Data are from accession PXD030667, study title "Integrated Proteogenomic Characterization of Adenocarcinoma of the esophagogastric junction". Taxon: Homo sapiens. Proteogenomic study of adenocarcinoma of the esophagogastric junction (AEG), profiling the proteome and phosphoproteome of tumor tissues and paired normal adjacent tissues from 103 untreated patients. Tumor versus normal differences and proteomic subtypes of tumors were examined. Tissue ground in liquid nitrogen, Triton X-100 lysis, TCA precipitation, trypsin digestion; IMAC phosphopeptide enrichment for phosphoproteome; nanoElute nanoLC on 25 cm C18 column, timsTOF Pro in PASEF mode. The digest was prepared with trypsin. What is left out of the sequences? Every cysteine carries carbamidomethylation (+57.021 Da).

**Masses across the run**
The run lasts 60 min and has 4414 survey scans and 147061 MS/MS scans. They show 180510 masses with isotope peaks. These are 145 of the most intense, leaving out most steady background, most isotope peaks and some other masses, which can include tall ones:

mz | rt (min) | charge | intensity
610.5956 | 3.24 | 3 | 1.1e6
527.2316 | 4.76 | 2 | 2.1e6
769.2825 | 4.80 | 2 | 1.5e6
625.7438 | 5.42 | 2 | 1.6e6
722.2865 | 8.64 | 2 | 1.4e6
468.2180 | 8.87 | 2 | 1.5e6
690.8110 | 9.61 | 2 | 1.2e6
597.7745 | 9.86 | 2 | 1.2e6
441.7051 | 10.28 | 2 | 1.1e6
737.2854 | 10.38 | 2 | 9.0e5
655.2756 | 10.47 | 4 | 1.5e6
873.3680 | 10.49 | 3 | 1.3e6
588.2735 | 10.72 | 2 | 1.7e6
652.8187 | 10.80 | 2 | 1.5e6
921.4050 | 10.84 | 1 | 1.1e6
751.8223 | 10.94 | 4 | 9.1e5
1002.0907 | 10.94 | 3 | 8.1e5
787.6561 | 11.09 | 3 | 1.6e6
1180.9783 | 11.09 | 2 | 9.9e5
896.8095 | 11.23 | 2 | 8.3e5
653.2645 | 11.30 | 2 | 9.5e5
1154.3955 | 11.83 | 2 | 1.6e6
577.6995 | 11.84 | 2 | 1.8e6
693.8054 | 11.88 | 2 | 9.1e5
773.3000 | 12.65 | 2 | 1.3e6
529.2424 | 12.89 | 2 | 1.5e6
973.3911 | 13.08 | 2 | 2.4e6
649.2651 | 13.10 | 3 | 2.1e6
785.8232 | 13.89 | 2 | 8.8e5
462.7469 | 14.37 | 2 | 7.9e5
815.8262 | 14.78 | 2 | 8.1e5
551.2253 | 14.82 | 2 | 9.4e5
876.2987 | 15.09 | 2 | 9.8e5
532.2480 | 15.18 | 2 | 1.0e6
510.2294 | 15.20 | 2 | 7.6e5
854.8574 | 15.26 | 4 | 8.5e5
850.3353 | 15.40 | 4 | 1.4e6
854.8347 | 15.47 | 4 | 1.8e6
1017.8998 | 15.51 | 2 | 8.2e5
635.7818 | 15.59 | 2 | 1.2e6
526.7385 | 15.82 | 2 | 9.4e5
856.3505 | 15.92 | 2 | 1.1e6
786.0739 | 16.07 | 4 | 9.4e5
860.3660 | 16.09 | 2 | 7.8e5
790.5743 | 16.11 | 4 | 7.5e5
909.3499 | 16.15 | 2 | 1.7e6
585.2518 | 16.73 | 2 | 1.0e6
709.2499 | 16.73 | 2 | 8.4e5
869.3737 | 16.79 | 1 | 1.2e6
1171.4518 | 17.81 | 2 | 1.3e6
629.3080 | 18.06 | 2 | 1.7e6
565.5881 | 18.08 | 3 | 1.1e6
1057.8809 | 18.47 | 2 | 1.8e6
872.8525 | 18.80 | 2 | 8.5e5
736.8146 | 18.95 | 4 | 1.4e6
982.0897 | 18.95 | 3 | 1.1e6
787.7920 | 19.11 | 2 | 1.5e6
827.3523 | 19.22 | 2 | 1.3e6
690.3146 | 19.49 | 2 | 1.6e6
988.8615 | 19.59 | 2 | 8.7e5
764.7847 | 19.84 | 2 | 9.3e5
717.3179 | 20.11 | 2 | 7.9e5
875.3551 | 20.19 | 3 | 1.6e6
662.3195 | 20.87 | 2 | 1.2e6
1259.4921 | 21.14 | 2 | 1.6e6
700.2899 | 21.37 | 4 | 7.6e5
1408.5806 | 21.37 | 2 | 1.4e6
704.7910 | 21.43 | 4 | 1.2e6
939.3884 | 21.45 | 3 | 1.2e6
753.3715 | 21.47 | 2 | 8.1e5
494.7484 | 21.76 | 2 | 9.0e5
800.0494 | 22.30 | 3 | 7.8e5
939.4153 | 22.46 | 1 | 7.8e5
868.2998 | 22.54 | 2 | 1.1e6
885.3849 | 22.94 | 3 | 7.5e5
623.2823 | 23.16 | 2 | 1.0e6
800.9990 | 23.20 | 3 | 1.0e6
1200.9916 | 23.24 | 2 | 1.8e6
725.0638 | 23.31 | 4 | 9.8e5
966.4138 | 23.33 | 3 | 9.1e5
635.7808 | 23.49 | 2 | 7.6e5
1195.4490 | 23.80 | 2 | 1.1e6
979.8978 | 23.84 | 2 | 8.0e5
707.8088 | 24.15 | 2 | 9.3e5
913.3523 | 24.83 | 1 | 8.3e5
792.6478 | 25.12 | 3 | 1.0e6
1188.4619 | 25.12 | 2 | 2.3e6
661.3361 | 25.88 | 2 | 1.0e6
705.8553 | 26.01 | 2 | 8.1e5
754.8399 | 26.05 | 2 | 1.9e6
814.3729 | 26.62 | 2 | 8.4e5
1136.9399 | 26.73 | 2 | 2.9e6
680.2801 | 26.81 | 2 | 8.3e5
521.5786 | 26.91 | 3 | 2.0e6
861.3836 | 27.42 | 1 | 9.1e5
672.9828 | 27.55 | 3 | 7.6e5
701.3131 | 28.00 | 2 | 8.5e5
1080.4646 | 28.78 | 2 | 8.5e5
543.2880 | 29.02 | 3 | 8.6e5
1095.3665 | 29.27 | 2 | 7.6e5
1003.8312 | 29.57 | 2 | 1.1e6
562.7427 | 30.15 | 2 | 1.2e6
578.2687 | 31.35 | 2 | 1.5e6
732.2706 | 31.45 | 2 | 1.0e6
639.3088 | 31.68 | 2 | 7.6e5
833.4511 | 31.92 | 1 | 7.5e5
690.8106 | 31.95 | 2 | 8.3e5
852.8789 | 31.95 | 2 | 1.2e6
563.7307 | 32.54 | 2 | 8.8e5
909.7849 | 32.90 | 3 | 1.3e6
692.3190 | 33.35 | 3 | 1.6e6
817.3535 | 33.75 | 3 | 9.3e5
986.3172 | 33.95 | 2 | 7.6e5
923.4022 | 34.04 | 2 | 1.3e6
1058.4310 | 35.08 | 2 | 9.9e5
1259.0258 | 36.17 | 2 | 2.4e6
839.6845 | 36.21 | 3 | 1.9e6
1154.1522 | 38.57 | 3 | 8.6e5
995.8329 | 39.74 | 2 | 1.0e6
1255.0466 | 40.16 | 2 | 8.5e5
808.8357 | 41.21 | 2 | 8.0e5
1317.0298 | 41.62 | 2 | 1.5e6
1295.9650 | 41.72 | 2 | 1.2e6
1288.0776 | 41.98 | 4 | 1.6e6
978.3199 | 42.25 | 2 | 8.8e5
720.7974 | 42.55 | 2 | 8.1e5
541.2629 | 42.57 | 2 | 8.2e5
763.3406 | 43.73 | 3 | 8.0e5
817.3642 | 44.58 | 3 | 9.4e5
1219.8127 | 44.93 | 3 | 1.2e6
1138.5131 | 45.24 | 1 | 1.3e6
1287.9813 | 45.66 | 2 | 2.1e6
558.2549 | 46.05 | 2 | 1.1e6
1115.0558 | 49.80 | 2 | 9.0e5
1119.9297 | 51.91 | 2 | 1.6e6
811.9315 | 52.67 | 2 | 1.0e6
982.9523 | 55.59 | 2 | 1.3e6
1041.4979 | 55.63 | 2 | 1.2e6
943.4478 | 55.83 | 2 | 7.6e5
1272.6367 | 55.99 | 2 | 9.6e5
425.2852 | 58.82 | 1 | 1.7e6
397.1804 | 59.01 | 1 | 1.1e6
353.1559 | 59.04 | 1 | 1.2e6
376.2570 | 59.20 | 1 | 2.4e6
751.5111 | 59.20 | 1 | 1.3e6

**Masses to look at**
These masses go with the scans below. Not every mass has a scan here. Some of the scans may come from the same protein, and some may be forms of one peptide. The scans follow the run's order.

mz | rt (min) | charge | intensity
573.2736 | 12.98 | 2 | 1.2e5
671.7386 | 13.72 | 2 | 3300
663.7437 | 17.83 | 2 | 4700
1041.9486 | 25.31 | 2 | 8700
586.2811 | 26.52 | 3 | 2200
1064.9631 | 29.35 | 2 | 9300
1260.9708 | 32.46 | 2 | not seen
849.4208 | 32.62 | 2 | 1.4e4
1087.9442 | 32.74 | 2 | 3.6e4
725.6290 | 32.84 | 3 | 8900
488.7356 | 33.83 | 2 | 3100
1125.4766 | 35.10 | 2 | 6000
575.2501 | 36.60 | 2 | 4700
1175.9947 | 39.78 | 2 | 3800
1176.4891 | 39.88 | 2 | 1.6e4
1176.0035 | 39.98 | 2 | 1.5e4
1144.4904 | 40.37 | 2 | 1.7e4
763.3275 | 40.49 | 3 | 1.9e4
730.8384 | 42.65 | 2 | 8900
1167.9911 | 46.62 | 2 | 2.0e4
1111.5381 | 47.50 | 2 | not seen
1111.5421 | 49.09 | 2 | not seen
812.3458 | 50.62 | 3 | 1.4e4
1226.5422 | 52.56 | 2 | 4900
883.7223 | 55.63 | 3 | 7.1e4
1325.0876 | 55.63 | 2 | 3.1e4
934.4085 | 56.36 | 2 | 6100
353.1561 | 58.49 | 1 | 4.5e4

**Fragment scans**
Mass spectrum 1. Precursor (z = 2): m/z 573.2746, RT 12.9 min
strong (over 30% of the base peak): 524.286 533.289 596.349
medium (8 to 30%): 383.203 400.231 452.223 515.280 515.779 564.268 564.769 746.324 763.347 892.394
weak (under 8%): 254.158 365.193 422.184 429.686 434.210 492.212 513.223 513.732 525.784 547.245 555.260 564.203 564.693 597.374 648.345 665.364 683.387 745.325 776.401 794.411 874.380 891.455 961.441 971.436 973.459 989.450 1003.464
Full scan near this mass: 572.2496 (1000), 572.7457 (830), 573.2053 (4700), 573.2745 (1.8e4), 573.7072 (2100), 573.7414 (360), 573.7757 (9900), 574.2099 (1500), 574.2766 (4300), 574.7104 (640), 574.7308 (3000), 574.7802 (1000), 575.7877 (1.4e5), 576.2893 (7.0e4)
Identified fragments: prec-H3PO4++ (524.286), y6 (596.349), b4-H3PO4 (452.223), b6 (746.324), prec-NH3++ (564.769), y4 (400.231), prec-H2O++ (564.268), y8 (892.394), b3 (383.203), y7 (763.347), y8-H3PO4 (794.411), b3-H2O (365.193), b6-H3PO4 (648.345), y7-H3PO4 (665.364), b2 (254.158), y8-H2O (874.380), y9 (989.450), y9-H3PO4 (891.455), b9 (971.436), b7++ (422.184), y7-H2O (745.325)
Assignment: RPES(+79.97)PVPAGR
Estimated confidence: 0.99
Other candidates: nothing close
From: Phosphatidylserine synthase 2 (PTDSS2, Q9BVG9)

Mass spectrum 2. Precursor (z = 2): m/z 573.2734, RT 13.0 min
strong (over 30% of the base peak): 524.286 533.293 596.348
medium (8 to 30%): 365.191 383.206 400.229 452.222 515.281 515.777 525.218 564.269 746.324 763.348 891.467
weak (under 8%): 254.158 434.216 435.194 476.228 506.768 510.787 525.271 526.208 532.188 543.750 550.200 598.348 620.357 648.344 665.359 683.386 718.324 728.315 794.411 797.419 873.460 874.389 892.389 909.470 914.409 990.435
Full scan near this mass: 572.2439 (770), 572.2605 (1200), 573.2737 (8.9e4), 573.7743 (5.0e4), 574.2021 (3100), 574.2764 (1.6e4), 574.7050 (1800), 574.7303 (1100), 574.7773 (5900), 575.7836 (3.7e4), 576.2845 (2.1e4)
The same precursor as scan 1 and at about the same time. The peaks in common include that scan's b2, b3, b6, y4, y6, y7 and y8.
Identified fragments: prec-H3PO4++ (524.286), y6 (596.348), prec-H2O++ (564.269), y4 (400.229), b4-H3PO4 (452.222), b6 (746.324), y7 (763.348), b3-H2O (365.191), y9-H3PO4 (891.467), b3 (383.206), y8 (892.389), y8-H3PO4 (794.411), a6 (718.324), b4 (550.200), b6-H2O (728.315), b4-H2O (532.188), b6-H3PO4 (648.344), b9-H3PO4 (873.460), b2 (254.158), b8 (914.409)
Assignment: RPES(+79.97)PVPAGR
Estimated confidence: 0.99
Other candidates: nothing close
From: Phosphatidylserine synthase 2 (PTDSS2, Q9BVG9)

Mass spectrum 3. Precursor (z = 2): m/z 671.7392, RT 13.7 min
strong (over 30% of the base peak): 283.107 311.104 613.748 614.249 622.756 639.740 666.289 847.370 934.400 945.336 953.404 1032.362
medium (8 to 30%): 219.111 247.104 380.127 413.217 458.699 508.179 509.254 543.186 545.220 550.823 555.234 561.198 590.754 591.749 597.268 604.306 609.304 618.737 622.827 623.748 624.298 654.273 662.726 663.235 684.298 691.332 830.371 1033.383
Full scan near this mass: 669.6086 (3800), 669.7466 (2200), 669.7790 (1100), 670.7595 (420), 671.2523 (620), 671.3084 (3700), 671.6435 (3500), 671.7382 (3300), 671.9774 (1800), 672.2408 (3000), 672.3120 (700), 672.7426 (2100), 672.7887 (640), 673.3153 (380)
Identified fragments: prec-H3PO4++ (622.756), b2 (311.104), prec-CH4SO++ (639.740), y8-H3PO4 (934.400), y7-H3PO4 (847.370), y7 (945.336), y8 (1032.362), a2 (283.107), b2-CH4SO (247.104), b4-H2O (543.186), y5-H3PO4 (597.268), prec-NH3++ (663.235), y3 (413.217), b4 (561.198), y6-H3PO4 (684.298), b3-H2O (380.127), y8-NH3++ (508.179), prec-H2O++ (662.726)
Assignment: M(+15.99)YSYSS(+79.97)DHTR
Estimated confidence: 0.95
Other candidates: nothing close
From: T-cell receptor-associated transmembrane adapter 1 (TRAT1, Q6PIZ9)

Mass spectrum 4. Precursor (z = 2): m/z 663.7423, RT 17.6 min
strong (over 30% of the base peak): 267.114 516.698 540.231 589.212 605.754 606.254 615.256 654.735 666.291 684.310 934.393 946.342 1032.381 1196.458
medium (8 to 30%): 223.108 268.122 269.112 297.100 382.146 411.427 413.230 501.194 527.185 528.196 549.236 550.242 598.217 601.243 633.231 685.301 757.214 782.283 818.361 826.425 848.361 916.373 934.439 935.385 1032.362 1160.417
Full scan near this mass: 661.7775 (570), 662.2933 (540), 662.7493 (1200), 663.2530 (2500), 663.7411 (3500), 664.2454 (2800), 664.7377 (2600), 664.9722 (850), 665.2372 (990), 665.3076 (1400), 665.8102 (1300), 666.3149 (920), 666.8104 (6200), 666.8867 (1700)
Identified fragments: y8-H3PO4 (934.393), prec-H2O++ (654.735), y6-H3PO4 (684.310), y9-H2O++ (589.212), a2 (267.114), y8++ (516.698), y8 (1032.381), y6 (782.283), b3 (382.146), y9++ (598.217), y3 (413.230), y9-H3PO4++ (549.236)
Assignment: MYSYSS(+79.97)DHTR
Estimated confidence: 0.80
Other candidates: MYSYS(+79.97)SDHTR, 0.20
The site of the modification is ambiguous.
From: T-cell receptor-associated transmembrane adapter 1 (TRAT1, Q6PIZ9)

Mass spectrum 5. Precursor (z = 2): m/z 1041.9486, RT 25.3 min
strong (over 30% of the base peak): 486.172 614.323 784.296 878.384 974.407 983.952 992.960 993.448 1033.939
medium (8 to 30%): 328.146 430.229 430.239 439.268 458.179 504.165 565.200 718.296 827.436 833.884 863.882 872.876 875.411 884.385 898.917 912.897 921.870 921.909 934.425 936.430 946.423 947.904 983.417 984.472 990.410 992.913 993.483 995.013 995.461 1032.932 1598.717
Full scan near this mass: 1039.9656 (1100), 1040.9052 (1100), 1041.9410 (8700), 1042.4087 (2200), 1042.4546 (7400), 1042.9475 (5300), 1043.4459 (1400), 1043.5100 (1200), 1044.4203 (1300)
Identified fragments: prec-H3PO4++ (992.960), b4 (486.172), b7 (784.296), b17-H2O++ (974.407), prec-H2O++ (1032.932), y16-H3PO4++ (898.917), y8-H3PO4 (875.411), a4 (458.179), y16++ (947.904), b17-H3PO4++ (934.425), b17++ (983.417)
Assignment: STHCPSNNVIS(+79.97)ERNSTTV
Estimated confidence: 0.30
Other candidates: STHCPSNNVISERNS(+79.97)TTV, 0.30; STHCPSNNVISERNST(+79.97)TV, 0.15; STHCPSNNVISERNSTT(+79.97)V, 0.10
The site of the modification is ambiguous.
From: C3a anaphylatoxin chemotactic receptor (C3AR1, Q16581)

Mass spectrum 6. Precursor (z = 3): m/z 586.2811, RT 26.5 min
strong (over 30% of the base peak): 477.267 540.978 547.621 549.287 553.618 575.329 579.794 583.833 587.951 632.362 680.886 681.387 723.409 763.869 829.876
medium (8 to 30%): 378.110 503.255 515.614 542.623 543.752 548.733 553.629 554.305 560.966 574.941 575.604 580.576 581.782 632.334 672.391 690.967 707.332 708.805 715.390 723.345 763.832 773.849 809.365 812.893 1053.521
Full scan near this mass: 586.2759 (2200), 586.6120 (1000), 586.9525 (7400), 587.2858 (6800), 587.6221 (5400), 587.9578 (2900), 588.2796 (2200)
Identified fragments: prec-H3PO4+++ (553.618), b5 (575.329), b6 (672.391), y12++ (708.805), y13-H2O++ (763.832)
Assignment: VLQPHPVT(+79.97)PSDTETR
Estimated confidence: 0.40
Other candidates: VLQPHPVTPS(+79.97)DTETR, 0.10; ETLEM(+15.99)FSDDIEKRK, 0.05
From: Gem-associated protein 4 (GEMIN4, P57678), if the peptide is right

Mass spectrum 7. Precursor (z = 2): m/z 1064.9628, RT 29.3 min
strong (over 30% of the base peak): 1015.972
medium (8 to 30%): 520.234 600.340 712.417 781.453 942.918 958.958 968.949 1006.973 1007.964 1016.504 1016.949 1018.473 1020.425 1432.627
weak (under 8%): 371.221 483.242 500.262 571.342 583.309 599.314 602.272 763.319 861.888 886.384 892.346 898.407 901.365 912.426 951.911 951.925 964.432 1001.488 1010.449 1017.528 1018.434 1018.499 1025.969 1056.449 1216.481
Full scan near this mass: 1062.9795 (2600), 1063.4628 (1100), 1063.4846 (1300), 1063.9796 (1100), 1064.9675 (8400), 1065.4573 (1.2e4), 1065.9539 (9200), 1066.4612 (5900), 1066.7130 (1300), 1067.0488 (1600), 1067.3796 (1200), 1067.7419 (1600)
Identified fragments: prec-H3PO4++ (1015.972), y10 (1020.425), y5 (520.234), b6 (712.417), b18-H3PO4++ (942.918), b7-H3PO4 (781.453), y14-H3PO4 (1432.627), prec-NH3++ (1056.449), y7 (763.319), y18-H3PO4++ (951.925), b4-NH3 (483.242), b4 (500.262)
Assignment: KLEEVLS(+79.97)TEGAEENGNSDK
Estimated confidence: 0.75
Other candidates: KLEEVLST(+79.97)EGAEENGNSDK, 0.25
The site of the modification is ambiguous.
From: Protein phosphatase 1G (PPM1G, O15355)

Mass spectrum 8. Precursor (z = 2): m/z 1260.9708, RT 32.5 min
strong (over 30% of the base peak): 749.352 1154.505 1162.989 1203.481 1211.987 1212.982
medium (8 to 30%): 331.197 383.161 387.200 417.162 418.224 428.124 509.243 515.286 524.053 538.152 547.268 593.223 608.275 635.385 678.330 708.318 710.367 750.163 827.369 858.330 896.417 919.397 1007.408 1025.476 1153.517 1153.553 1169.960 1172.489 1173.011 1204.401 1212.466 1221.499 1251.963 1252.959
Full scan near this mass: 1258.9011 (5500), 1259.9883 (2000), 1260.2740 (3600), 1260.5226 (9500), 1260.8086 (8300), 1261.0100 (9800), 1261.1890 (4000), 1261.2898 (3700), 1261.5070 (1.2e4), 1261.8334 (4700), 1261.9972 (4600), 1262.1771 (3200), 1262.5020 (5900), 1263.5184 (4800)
Identified fragments: prec-H3PO4++ (1211.987), b7 (749.352), b8 (896.417), y3 (331.197), y4 (418.224), b10 (1153.517), y9 (919.397), b6 (678.330), prec-H2O++ (1251.963), y5 (547.268), internal EAES (417.162), b3 (387.200)
Assignment: RTEGYAAFQEDS(+79.97)S(+79.97)GDEAESPSK
Estimated confidence: 0.90
Other candidates: nothing close
From: RalA-binding protein 1 (RALBP1, Q15311)

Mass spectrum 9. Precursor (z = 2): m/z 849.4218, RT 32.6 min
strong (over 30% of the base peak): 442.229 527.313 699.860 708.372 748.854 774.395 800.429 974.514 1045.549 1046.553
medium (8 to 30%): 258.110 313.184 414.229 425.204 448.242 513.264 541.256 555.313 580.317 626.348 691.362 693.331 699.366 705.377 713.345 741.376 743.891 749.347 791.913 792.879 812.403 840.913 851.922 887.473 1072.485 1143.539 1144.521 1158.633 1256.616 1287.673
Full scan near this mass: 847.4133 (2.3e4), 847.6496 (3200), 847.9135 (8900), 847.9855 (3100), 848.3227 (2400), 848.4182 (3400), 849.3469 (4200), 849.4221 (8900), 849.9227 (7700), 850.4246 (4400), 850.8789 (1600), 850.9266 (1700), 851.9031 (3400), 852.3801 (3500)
Identified fragments: prec-H3PO4++ (800.429), b4 (442.229), y10-H3PO4 isotope (1046.553), y10-H3PO4 (1045.549), y9-H3PO4 (974.514), y13-H3PO4++ (708.372), y7-H3PO4 (774.395), y13-NH3++ (748.854), b5 (555.313), y6 (705.377), y9 (1072.485), y11-H3PO4 (1158.633), b3 (313.184), y12-H3PO4 (1287.673), y11 (1256.616), y10 (1143.539), internal QE (258.110), y14-H3PO4++ (743.891), y14++ (792.879), b4-NH3 (425.204), y12++ (693.331), prec-NH3++ (840.913), y4 (448.242), y8-H3PO4 (887.473), b6 (626.348)
Assignment: IAQEIASLS(+79.97)KEDVSK
Estimated confidence: 0.98
Other candidates: nothing close
From: RalA-binding protein 1 (RALBP1, Q15311)

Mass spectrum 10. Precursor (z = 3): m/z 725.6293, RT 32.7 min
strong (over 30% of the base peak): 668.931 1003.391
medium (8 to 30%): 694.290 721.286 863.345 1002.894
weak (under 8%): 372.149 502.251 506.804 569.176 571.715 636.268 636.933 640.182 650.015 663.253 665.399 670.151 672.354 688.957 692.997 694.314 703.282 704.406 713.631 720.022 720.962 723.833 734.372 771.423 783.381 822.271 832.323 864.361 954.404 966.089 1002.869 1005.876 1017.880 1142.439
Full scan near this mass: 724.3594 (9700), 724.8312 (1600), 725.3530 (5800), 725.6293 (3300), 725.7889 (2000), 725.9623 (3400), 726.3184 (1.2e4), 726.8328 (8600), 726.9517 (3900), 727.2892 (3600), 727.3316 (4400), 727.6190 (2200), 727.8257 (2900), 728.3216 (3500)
Identified fragments: y17+++ (668.931), y17++ isotope (1003.391), y17++ (1002.894), y7 (863.345), y4 (502.251), y14++ (832.323), b18-H2O++ (1005.876)
Assignment: GIPDENFEDHSAPPS(+79.97)PEEK
Estimated confidence: 0.50
Other candidates: nothing close
From: Mitogen-activated protein kinase kinase kinase 5 (MAP3K5, Q99683), if the peptide is right

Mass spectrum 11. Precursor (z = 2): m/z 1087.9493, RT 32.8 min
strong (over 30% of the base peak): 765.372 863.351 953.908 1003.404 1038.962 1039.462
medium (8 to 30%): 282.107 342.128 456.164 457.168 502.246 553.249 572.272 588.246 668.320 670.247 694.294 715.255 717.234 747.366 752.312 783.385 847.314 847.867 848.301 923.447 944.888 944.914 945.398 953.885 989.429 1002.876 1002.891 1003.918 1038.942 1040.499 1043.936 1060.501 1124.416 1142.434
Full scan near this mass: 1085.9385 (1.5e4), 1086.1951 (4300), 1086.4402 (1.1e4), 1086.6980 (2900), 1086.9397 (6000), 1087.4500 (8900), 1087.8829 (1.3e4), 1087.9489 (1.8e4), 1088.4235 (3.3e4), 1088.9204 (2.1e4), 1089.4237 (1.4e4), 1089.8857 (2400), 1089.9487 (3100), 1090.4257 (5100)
Identified fragments: y7-H3PO4 (765.372), y7 (863.351), prec-H3PO4++ isotope (1039.462), y17-H3PO4++ (953.908), y9-H2O (1003.404), prec-H3PO4++ (1038.962), y4 (502.246), y6-H3PO4 (668.320), internal PDE (342.128), y15-H3PO4++ (847.867), y9-H3PO4 (923.447), y17++ (1002.891), y10-H3PO4 (1060.501)
Assignment: GIPDENFEDHSAPPS(+79.97)PEEK
Estimated confidence: 0.90
Other candidates: nothing close
From: Mitogen-activated protein kinase kinase kinase 5 (MAP3K5, Q99683)

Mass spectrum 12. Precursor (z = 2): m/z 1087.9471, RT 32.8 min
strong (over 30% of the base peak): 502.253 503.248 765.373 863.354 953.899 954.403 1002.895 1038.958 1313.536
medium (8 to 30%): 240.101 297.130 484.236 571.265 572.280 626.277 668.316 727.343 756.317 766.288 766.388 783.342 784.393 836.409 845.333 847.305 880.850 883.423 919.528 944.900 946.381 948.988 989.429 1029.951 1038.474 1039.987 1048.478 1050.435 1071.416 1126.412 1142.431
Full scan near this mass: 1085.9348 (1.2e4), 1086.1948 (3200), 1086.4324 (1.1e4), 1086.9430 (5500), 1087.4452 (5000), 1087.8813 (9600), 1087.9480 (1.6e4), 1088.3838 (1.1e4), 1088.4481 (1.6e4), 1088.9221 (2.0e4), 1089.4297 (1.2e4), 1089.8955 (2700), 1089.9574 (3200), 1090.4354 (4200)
The same precursor as scan 11 and at about the same time. The peaks in common include that scan's y4, y7 and y17++.
Identified fragments: prec-H3PO4++ (1038.958), y7 (863.354), y17-H3PO4++ isotope (954.403), y17++ (1002.895), y17-H3PO4++ (953.899), y4 (502.253), y7-H3PO4 (765.373), y14-H3PO4++ (783.342), y8-H3PO4 (836.409), b6 (626.277), y4-H2O (484.236), y18-H2O++ (1050.435), b7-NH3 (756.317)
Assignment: GIPDENFEDHSAPPS(+79.97)PEEK
Estimated confidence: 0.90
Other candidates: nothing close
From: Mitogen-activated protein kinase kinase kinase 5 (MAP3K5, Q99683)

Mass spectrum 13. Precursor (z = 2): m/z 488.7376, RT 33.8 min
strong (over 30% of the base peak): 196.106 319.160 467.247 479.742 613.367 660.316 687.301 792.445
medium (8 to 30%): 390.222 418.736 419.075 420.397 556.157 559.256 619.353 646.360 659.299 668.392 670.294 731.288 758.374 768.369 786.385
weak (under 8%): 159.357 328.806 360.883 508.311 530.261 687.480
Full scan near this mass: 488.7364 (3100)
Identified fragments: prec-H2O++ (479.742), y3 (319.160), y7-H2O (659.299), b6 (559.256)
Assignment: GKNDGSVGDK
Estimated confidence: 0.45
Other candidates: nothing close
From: CAP-Gly domain-containing linker protein 4 (CLIP4, Q8N3C7), if the peptide is right

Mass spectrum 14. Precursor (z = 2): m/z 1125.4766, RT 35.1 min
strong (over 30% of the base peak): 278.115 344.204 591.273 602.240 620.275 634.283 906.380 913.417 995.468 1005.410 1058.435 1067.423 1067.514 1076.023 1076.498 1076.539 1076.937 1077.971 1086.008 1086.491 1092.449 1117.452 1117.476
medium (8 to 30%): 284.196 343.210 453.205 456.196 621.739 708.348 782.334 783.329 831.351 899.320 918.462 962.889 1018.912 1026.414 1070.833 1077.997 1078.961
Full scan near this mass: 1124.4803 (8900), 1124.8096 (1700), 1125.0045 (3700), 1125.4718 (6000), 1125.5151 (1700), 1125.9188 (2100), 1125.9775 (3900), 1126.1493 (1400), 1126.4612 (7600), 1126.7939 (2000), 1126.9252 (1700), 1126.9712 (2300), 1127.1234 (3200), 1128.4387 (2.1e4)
Identified fragments: y9 (1005.410), y10 (1092.449), b5-NH3 (602.240), prec-H3PO4++ (1076.498), y3 (343.210), b6 (782.334), y17++ (1026.414)
Assignment: TPEQYYQTFSPSSSHS(+79.97)PAR
Estimated confidence: 0.65
Other candidates: TPEQYYQTFSPSSS(+79.97)HSPAR, 0.10; TPEQYYQTFSPSS(+79.97)SHSPAR, 0.05
The site of the modification is ambiguous.
From: Retinoic acid-induced protein 1 (RAI1, Q7Z5J4)

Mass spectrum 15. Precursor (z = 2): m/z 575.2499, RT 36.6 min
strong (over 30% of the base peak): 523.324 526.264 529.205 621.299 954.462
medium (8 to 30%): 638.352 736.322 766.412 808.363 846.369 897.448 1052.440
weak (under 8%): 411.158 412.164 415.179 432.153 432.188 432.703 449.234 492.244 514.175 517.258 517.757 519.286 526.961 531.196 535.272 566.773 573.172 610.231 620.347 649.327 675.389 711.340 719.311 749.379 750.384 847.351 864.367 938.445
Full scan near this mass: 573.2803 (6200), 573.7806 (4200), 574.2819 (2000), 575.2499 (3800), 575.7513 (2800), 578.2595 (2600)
Identified fragments: prec-H3PO4++ (526.264), b5 (529.205), y5-H3PO4 (523.324), y9-H3PO4 (954.462), y5 (621.299), y9 (1052.440), y6 (736.322), b8-H3PO4 (808.363), y6-H3PO4 (638.352), y8-H3PO4 (897.448), y7-H3PO4 (766.412), y7-H2O (846.369), y7-NH3 (847.351), internal GMQD (432.153), y3 (411.158)
Assignment: PGMQDPLS(+79.97)PK
Estimated confidence: 0.99
Other candidates: nothing close
From: Retinoic acid-induced protein 1 (RAI1, Q7Z5J4)

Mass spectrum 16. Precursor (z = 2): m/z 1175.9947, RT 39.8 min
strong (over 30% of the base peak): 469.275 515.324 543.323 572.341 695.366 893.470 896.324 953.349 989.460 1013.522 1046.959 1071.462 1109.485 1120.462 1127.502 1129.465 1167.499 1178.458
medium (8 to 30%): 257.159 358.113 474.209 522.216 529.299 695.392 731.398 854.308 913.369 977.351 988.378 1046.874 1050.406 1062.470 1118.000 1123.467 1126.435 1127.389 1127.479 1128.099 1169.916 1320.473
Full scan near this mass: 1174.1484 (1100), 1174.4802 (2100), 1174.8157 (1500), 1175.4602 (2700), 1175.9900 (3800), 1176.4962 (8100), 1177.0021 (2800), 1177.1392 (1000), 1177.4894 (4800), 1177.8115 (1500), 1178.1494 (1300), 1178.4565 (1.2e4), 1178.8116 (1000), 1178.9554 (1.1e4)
Identified fragments: y4 (469.275), b10-H2O (1129.465), y8 (893.470), b7 (896.324), b8 (953.349), y6 (695.366), y2-H2O (257.159), b9 (1050.406)
Assignment: FDLDEEM(+15.99)GPPGSS(+79.97)PTPEPPQK
Estimated confidence: 0.75
Other candidates: FDLDEEM(+15.99)GPPGS(+79.97)SPTPEPPQK, 0.15
The site of the modification is ambiguous.
From: Endonuclease 8-like 2 (NEIL2, Q969S2)

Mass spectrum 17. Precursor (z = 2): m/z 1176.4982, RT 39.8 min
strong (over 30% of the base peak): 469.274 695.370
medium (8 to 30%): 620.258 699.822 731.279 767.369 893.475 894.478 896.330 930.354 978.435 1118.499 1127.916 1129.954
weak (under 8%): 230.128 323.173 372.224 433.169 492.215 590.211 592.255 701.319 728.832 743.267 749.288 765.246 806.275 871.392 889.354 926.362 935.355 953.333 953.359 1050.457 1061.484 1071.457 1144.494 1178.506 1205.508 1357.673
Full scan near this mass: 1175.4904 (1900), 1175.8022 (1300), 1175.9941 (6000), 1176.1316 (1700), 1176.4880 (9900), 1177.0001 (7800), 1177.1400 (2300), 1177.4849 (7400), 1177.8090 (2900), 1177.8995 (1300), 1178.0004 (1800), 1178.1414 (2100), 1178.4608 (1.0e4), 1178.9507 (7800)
Identified fragments: y4 (469.274), y6 (695.370), y8 isotope (894.478), y8 (893.475), b5 (620.258), y13++ (699.822), b7 (896.330), b6-H2O (731.279), y3 (372.224), y14-H3PO4 (1357.673), b8 (953.359), b8-CH4SO (889.354), b6 (749.288), b8-H2O (935.355), internal PPQ (323.173)
Assignment: FDLDEEM(+15.99)GPPGSS(+79.97)PTPEPPQK via the M+1 peak
Estimated confidence: 0.70
Other candidates: FDLDEEM(+15.99)GPPGS(+79.97)SPTPEPPQK via the M+1 peak, 0.20
The site of the modification is ambiguous.
From: Endonuclease 8-like 2 (NEIL2, Q969S2)

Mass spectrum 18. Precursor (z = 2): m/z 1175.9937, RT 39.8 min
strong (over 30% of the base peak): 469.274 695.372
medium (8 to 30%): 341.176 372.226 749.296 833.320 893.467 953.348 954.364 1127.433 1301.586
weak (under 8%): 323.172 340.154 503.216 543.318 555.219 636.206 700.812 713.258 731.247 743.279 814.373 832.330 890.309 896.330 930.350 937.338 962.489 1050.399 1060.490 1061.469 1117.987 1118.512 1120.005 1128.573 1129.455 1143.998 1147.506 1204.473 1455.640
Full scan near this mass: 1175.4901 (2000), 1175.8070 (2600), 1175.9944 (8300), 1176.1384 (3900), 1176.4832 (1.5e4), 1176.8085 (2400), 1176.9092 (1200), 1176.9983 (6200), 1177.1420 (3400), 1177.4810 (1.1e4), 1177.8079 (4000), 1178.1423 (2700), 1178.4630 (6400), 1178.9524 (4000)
Identified fragments: y4 (469.274), y6 (695.372), b6 (749.296), y8 (893.467), y12 (1301.586), b8 (953.348), y3 (372.226), b7-CH4SO (832.330), b10-H2O (1129.455), b7 (896.330), y9 (1060.490), internal PPQ (323.172), y9-H3PO4 (962.489), y10 (1147.506), y14 (1455.640), b11 (1204.473), b9 (1050.399)
Assignment: FDLDEEM(+15.99)GPPGSS(+79.97)PTPEPPQK
Estimated confidence: 0.90
Other candidates: FDLDEEM(+15.99)GPPGS(+79.97)SPTPEPPQK, 0.05
The site of the modification is ambiguous.
From: Endonuclease 8-like 2 (NEIL2, Q969S2)

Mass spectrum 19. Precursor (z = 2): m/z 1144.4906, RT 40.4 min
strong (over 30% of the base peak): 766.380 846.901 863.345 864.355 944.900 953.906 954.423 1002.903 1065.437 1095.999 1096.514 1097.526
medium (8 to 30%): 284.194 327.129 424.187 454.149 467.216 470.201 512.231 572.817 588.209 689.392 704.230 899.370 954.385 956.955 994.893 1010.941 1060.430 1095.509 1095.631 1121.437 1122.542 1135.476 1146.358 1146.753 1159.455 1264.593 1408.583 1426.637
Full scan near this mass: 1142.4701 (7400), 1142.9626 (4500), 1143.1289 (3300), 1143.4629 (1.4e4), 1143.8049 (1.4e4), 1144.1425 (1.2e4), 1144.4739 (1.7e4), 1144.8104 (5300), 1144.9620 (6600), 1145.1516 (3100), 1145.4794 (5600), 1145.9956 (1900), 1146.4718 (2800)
Identified fragments: y17-H3PO4++ (953.906), y7 (863.345), y17++ (1002.903), prec-H3PO4++ (1095.509), b13-NH3 (1408.583), y16++ (954.385), b3 (284.194), internal PPS(+79.97)PE (588.209), prec-H2O++ (1135.476)
Assignment: LGIPDENFEDHSAPPS(+79.97)PEEK
Estimated confidence: 0.30
Other candidates: nothing close
From: Mitogen-activated protein kinase kinase kinase 5 (MAP3K5, Q99683), if the peptide is right

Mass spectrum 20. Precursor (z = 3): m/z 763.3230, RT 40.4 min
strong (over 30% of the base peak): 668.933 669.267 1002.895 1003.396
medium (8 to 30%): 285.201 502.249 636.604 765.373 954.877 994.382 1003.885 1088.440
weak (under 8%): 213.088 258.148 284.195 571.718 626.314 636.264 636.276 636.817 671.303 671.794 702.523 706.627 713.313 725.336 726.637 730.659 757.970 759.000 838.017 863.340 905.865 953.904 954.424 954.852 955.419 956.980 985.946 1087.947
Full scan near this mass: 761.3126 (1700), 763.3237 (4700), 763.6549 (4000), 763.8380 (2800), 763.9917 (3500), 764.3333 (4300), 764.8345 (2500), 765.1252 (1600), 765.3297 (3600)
Against scan 11, the neutral mass is about 113.06 Da heavier. The peaks in common include that scan's y4, y7 and y17++.
Identified fragments: y9-H2O (1003.396), y17+++ isotope (669.267), y17++ (1002.895), y17+++ (668.933), y4 (502.249), y17-NH3++ (994.382), y19++ isotope (1088.440), y7-H3PO4 (765.373), y18+++ (706.627), b13++ (713.313), prec-H3PO4+++ (730.659), b3 (284.195), y17-H3PO4++ (953.904), y2-H2O (258.148), y7 (863.340), y19++ (1087.947), internal PD (213.088)
Assignment: LGIPDENFEDHSAPPS(+79.97)PEEK
Estimated confidence: 0.60
Other candidates: nothing close
From: Mitogen-activated protein kinase kinase kinase 5 (MAP3K5, Q99683), if the peptide is right

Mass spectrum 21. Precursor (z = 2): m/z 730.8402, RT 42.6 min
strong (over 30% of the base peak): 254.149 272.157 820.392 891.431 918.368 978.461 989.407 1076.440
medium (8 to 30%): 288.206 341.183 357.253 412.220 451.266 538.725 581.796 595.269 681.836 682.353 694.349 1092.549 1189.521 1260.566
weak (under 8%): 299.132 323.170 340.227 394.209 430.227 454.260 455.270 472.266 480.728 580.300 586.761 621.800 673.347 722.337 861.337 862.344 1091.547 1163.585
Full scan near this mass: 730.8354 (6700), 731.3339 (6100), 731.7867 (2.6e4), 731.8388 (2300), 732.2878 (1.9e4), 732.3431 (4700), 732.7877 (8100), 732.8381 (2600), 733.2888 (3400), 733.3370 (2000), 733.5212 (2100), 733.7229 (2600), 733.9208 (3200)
Identified fragments: y9 (1076.440), y7-H3PO4 (820.392), y9-H3PO4 (978.461), y8-H3PO4 (891.431), y8 (989.407), y7 (918.368), b3-H2O (254.149), b3 (272.157), y9++ (538.725), y10 (1189.521), y5 (694.349), y10++ (595.269), y3 (451.266), y2 (288.206), y11-H3PO4++ (581.796), y11 (1260.566), prec-NH3++ (722.337), y4 (580.300), y10-NH3++ (586.761), y10-H3PO4 (1091.547), y6 (861.337), b5-H2O (454.260)
Assignment: LSALSAGS(+79.97)NEYLR
Estimated confidence: 0.99
Other candidates: nothing close
From: Mitogen-activated protein kinase kinase kinase 5 (MAP3K5, Q99683)

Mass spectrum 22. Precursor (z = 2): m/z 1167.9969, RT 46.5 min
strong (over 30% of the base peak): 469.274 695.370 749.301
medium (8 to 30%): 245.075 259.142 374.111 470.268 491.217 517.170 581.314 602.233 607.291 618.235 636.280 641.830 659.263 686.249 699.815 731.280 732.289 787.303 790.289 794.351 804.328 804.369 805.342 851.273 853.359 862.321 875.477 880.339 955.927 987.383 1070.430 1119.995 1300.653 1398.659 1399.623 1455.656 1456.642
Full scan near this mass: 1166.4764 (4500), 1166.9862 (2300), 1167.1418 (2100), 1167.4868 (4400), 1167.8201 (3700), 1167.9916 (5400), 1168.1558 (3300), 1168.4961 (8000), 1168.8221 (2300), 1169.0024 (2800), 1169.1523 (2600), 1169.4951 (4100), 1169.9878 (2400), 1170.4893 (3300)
Identified fragments: y4 (469.274), y6 (695.370), b6 (749.301), y13++ (699.815), b7 (880.339), b4 (491.217), internal DE (245.075), y13-H3PO4 (1300.653), b6-H2O (731.280), y8-H2O (875.477), b7-H2O (862.321), y14 (1455.656)
Assignment: FDLDEEMGPPGSS(+79.97)PTPEPPQK
Estimated confidence: 0.40
Other candidates: FDLDEEMGPPGSSPT(+79.97)PEPPQK, 0.35; FDLDEEMGPPGS(+79.97)SPTPEPPQK, 0.10
The site of the modification is ambiguous.
From: Endonuclease 8-like 2 (NEIL2, Q969S2)

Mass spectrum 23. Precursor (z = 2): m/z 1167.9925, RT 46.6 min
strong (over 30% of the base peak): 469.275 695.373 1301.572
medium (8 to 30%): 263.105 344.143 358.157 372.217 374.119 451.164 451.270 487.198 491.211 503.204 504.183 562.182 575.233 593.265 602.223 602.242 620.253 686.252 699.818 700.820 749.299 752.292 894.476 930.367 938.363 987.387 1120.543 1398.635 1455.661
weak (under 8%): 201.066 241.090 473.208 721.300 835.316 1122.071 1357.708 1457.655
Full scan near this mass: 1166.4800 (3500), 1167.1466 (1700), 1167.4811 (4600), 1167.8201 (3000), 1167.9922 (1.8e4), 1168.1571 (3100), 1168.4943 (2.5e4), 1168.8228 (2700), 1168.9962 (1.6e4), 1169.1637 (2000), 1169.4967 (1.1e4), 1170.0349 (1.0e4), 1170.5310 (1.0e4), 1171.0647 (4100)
Compared with scan 18, this peptide measures about 16.00 Da lighter. Shared peaks include that scan's b6, y3, y4, y6, y12 and y14.
Identified fragments: y4 (469.275), y6 (695.373), y12 (1301.572), b6 (749.299), y3 (372.217), b4 (491.211), y13++ (699.818), y14 (1455.661), internal DLD (344.143), b5 (620.253), y13 (1398.635), b5-H2O (602.242), internal DEE (374.119), b2 (263.105), a6 (721.300), b4-H2O (473.208)
Assignment: FDLDEEMGPPGSS(+79.97)PTPEPPQK
Estimated confidence: 0.55
Other candidates: FDLDEEMGPPGSSPT(+79.97)PEPPQK, 0.20; FDLDEEMGPPGS(+79.97)SPTPEPPQK, 0.20
The site of the modification is ambiguous.
From: Endonuclease 8-like 2 (NEIL2, Q969S2)

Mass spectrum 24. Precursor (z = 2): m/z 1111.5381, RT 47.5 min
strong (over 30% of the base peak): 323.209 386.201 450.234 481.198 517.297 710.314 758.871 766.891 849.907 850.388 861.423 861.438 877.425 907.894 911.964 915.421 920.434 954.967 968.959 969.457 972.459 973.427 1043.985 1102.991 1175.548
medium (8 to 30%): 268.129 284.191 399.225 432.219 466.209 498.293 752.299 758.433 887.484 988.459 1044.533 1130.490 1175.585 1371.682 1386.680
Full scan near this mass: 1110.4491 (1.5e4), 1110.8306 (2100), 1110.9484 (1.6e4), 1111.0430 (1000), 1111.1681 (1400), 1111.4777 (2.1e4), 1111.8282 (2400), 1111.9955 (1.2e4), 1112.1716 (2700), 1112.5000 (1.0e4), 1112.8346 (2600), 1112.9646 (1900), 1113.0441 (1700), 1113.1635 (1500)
Identified fragments: y4-H2O (386.201), y5 (517.297), y17++ (968.959), y16++ (920.434), y7 (758.433), y8 (887.484), y10 (1175.585), y12 (1371.682)
Assignment: VVSPTISS(+79.97)PVCQEQLIEAGK
Estimated confidence: 0.45
Other candidates: VVSPTIS(+79.97)SPVCQEQLIEAGK, 0.30; VVSPT(+79.97)ISSPVCQEQLIEAGK, 0.10
The site of the modification is ambiguous.
From: Talin-2 (TLN2, Q9Y4G6)

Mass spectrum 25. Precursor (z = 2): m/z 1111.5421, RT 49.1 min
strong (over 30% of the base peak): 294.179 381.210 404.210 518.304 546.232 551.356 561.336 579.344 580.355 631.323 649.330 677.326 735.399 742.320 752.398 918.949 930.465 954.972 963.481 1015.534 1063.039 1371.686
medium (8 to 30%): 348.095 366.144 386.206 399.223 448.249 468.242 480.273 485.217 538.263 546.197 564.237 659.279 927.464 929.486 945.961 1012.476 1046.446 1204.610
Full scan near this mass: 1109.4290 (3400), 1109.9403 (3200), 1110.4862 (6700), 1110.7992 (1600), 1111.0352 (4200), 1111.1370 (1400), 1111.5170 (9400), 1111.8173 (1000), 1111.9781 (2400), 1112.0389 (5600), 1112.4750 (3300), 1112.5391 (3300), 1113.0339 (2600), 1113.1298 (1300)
Identified fragments: y18-H3PO4++ (963.481), b5-H2O (546.232), a6 (649.330), b6-H3PO4 (579.344), y4 (404.210), y9 (1015.534), b6 (677.326), y12 (1371.686), internal PVCQ (485.217), internal PTIS (399.223), b3 (366.144), internal CQEQ (546.197), y18++ (1012.476), b5 (564.237), y4-H2O (386.206)
Assignment: VVS(+79.97)PTISSPVCQEQLIEAGK
Estimated confidence: 0.80
Other candidates: VVSPT(+79.97)ISSPVCQEQLIEAGK, 0.10
The site of the modification is ambiguous.
From: Talin-2 (TLN2, Q9Y4G6)

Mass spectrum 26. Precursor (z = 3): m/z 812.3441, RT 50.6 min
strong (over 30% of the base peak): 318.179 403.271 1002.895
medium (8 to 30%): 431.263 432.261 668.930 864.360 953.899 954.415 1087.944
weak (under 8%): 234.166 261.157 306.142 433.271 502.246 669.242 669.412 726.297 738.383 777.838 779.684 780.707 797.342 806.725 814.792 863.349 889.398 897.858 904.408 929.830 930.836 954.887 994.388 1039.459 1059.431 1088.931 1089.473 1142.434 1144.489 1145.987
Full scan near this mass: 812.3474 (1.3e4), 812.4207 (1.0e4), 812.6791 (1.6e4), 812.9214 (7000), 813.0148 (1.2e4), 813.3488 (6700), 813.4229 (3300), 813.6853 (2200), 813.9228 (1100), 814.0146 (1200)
Relative to scan 11, the neutral mass is about 260.13 Da heavier. Recurring here: that scan's y4, y7 and y17++.
Identified fragments: y17++ (1002.895), a4 (403.271), b3 (318.179), y19++ (1087.944), b4 (431.263), y17-H3PO4++ (953.899), y4 (502.246), y17-NH3++ (994.388), y7 (863.349), b2 (261.157), b14-H2O++ (777.838), y18++ (1059.431), y5 (669.242), prec-H3PO4+++ (779.684), y20++ (1144.489)
Assignment: FLGIPDENFEDHSAPPS(+79.97)PEEK
Estimated confidence: 0.90
Other candidates: nothing close
From: Mitogen-activated protein kinase kinase kinase 5 (MAP3K5, Q99683)

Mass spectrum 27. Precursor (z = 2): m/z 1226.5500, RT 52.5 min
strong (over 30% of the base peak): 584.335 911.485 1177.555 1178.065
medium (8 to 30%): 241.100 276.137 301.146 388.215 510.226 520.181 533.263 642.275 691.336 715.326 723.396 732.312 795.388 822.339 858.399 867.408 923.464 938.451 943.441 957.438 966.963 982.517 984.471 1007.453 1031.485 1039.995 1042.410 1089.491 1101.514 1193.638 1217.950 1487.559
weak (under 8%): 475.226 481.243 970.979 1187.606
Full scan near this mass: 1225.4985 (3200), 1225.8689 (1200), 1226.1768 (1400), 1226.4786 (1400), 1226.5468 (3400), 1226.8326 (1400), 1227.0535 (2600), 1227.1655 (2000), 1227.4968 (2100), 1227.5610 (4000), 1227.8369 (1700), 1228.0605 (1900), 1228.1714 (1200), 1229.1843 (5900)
Identified fragments: prec-H3PO4++ isotope (1178.065), y6 (584.335), y9 (911.485), prec-H3PO4++ (1177.555), y10 (982.517), y4 (388.215), b9-H3PO4 (1007.453), y20-H3PO4++ (1039.995), b4 (510.226), b2 (276.137)
Assignment: FQFSLGS(+79.97)EEHLDAPTEPVSGPK
Estimated confidence: 0.70
Other candidates: FQFS(+79.97)LGSEEHLDAPTEPVSGPK, 0.20
The site of the modification is ambiguous.
From: Nephrocystin-4 (NPHP4, O75161)

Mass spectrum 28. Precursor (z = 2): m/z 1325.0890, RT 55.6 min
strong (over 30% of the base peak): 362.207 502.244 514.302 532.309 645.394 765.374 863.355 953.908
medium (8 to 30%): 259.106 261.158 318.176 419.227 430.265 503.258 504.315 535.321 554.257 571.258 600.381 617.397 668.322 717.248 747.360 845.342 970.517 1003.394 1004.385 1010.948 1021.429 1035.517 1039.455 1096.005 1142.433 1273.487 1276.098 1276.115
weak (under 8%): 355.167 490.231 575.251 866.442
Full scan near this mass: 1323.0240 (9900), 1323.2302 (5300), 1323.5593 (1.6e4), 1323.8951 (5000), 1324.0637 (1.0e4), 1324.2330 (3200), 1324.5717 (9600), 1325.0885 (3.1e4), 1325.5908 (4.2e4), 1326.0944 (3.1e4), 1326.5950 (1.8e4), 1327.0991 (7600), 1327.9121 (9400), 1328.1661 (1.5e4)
Identified fragments: y7 (863.355), y7-H3PO4 (765.374), b5 (532.309), y4 (502.244), b5-H2O (514.302), b6 (645.394), b3 (362.207), y17-H3PO4++ (953.908), a5 (504.315), y9 (1021.429), a6 (617.397), y7-H2O (845.342), internal LF (261.158), y9-H2O (1003.394), internal PPS(+79.97)PEE (717.248), y9-NH3 (1004.385), y6-H3PO4 (668.322), y11 (1273.487), prec-H3PO4++ (1276.098)
Assignment: TLFLGIPDENFEDHSAPPS(+79.97)PEEK
Estimated confidence: 0.90
Other candidates: nothing close
From: Mitogen-activated protein kinase kinase kinase 5 (MAP3K5, Q99683)

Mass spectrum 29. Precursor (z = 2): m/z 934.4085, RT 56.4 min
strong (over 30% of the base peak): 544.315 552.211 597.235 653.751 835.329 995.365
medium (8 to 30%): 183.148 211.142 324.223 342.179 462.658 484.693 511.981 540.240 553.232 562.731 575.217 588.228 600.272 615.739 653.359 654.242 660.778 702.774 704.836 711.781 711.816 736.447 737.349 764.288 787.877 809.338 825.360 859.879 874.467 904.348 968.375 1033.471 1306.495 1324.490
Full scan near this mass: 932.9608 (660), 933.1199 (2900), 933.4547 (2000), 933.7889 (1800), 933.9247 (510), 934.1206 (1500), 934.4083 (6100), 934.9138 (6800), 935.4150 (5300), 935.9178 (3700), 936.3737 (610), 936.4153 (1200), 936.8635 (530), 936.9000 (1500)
Identified fragments: b8 (995.365), b4 (552.211), b7 (835.329), y5 (544.315), b10++ (597.235), b11-H2O++ (653.751), b10-H2O++ (588.228), b11 (1324.490), b6 (764.288), b7-H3PO4 (737.349), b11-NH3++ (654.242), internal PL (211.142), b11-H2O (1306.495), internal PTMPLL (653.359), b15++ (859.879), y9 (1033.471), internal MPL (342.179), internal PLL (324.223), internal PL-CO (183.148), b12-NH3++ (702.774)
Assignment: LRS(+79.97)DPDACPTMPLLAM
Estimated confidence: 0.85
Other candidates: nothing close
From: Gem-associated protein 4 (GEMIN4, P57678)

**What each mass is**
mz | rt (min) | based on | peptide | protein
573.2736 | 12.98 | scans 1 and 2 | RPES(+79.97)PVPAGR | PTDSS2
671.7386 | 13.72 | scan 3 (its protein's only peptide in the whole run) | M(+15.99)YSYSS(+79.97)DHTR | TRAT1 (rests on one peptide)
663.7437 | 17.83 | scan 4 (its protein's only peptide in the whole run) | MYSYSS(+79.97)DHTR (site uncertain) | TRAT1 (rests on one peptide)
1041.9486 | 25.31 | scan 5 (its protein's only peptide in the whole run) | STHCPSNNVIS(+79.97)ERNSTTV (site uncertain) | C3AR1 (rests on one peptide)
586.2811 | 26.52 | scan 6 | VLQPHPVT(+79.97)PSDTETR (only a guess) | GEMIN4, if the peptide is right
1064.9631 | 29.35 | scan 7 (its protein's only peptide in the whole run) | KLEEVLS(+79.97)TEGAEENGNSDK (site uncertain) | PPM1G (rests on one peptide)
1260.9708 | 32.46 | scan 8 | RTEGYAAFQEDS(+79.97)S(+79.97)GDEAESPSK | RALBP1
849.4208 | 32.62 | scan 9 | IAQEIASLS(+79.97)KEDVSK | RALBP1
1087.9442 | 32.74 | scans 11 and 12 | GIPDENFEDHSAPPS(+79.97)PEEK | MAP3K5
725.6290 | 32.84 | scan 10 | GIPDENFEDHSAPPS(+79.97)PEEK (uncertain) | MAP3K5, if the peptide is right
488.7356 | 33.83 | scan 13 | GKNDGSVGDK (only a guess) | CLIP4, if the peptide is right
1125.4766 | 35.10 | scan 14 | TPEQYYQTFSPSSSHS(+79.97)PAR (site uncertain) | RAI1
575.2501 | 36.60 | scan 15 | PGMQDPLS(+79.97)PK | RAI1
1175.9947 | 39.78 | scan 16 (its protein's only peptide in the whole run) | FDLDEEM(+15.99)GPPGSS(+79.97)PTPEPPQK (site uncertain) | NEIL2 (rests on one peptide)
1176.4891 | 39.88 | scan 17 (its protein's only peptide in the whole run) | FDLDEEM(+15.99)GPPGSS(+79.97)PTPEPPQK via the M+1 peak (site uncertain) | NEIL2 (rests on one peptide)
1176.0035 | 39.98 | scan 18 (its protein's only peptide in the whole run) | FDLDEEM(+15.99)GPPGSS(+79.97)PTPEPPQK (site uncertain) | NEIL2 (rests on one peptide)
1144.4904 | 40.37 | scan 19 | LGIPDENFEDHSAPPS(+79.97)PEEK (only a guess) | MAP3K5, if the peptide is right
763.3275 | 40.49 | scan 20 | LGIPDENFEDHSAPPS(+79.97)PEEK (uncertain) | MAP3K5, if the peptide is right
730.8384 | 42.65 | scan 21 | LSALSAGS(+79.97)NEYLR | MAP3K5
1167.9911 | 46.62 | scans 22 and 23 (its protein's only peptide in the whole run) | FDLDEEMGPPGSS(+79.97)PTPEPPQK (site uncertain) | NEIL2 (rests on one peptide)
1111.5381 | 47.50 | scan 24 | VVSPTISS(+79.97)PVCQEQLIEAGK (site uncertain) | TLN2
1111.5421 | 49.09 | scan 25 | VVS(+79.97)PTISSPVCQEQLIEAGK (site uncertain) | TLN2
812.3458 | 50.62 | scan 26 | FLGIPDENFEDHSAPPS(+79.97)PEEK | MAP3K5
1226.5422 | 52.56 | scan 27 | FQFSLGS(+79.97)EEHLDAPTEPVSGPK (site uncertain) | NPHP4
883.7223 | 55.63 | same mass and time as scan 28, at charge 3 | TLFLGIPDENFEDHSAPPS(+79.97)PEEK | MAP3K5
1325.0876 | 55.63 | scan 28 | TLFLGIPDENFEDHSAPPS(+79.97)PEEK | MAP3K5
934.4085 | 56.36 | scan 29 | LRS(+79.97)DPDACPTMPLLAM | GEMIN4
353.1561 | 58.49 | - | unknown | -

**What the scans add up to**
- Scans 8 and 9: 2 peptides of RalA-binding protein 1 (RALBP1, Q15311). These scans cover residues 81-102 and 455-469 of its 655 residues.
- Scans 11, 12, 21, 26 and 28: 4 peptides of Mitogen-activated protein kinase kinase kinase 5 (MAP3K5, Q99683). These scans cover residues 951-963 and 1015-1037 of its 1374 residues. Scans 10, 19 and 20 may belong here too.
- Scans 14 and 15: 2 peptides of Retinoic acid-induced protein 1 (RAI1, Q7Z5J4). These scans cover residues 330-348 and 885-894 of its 1906 residues.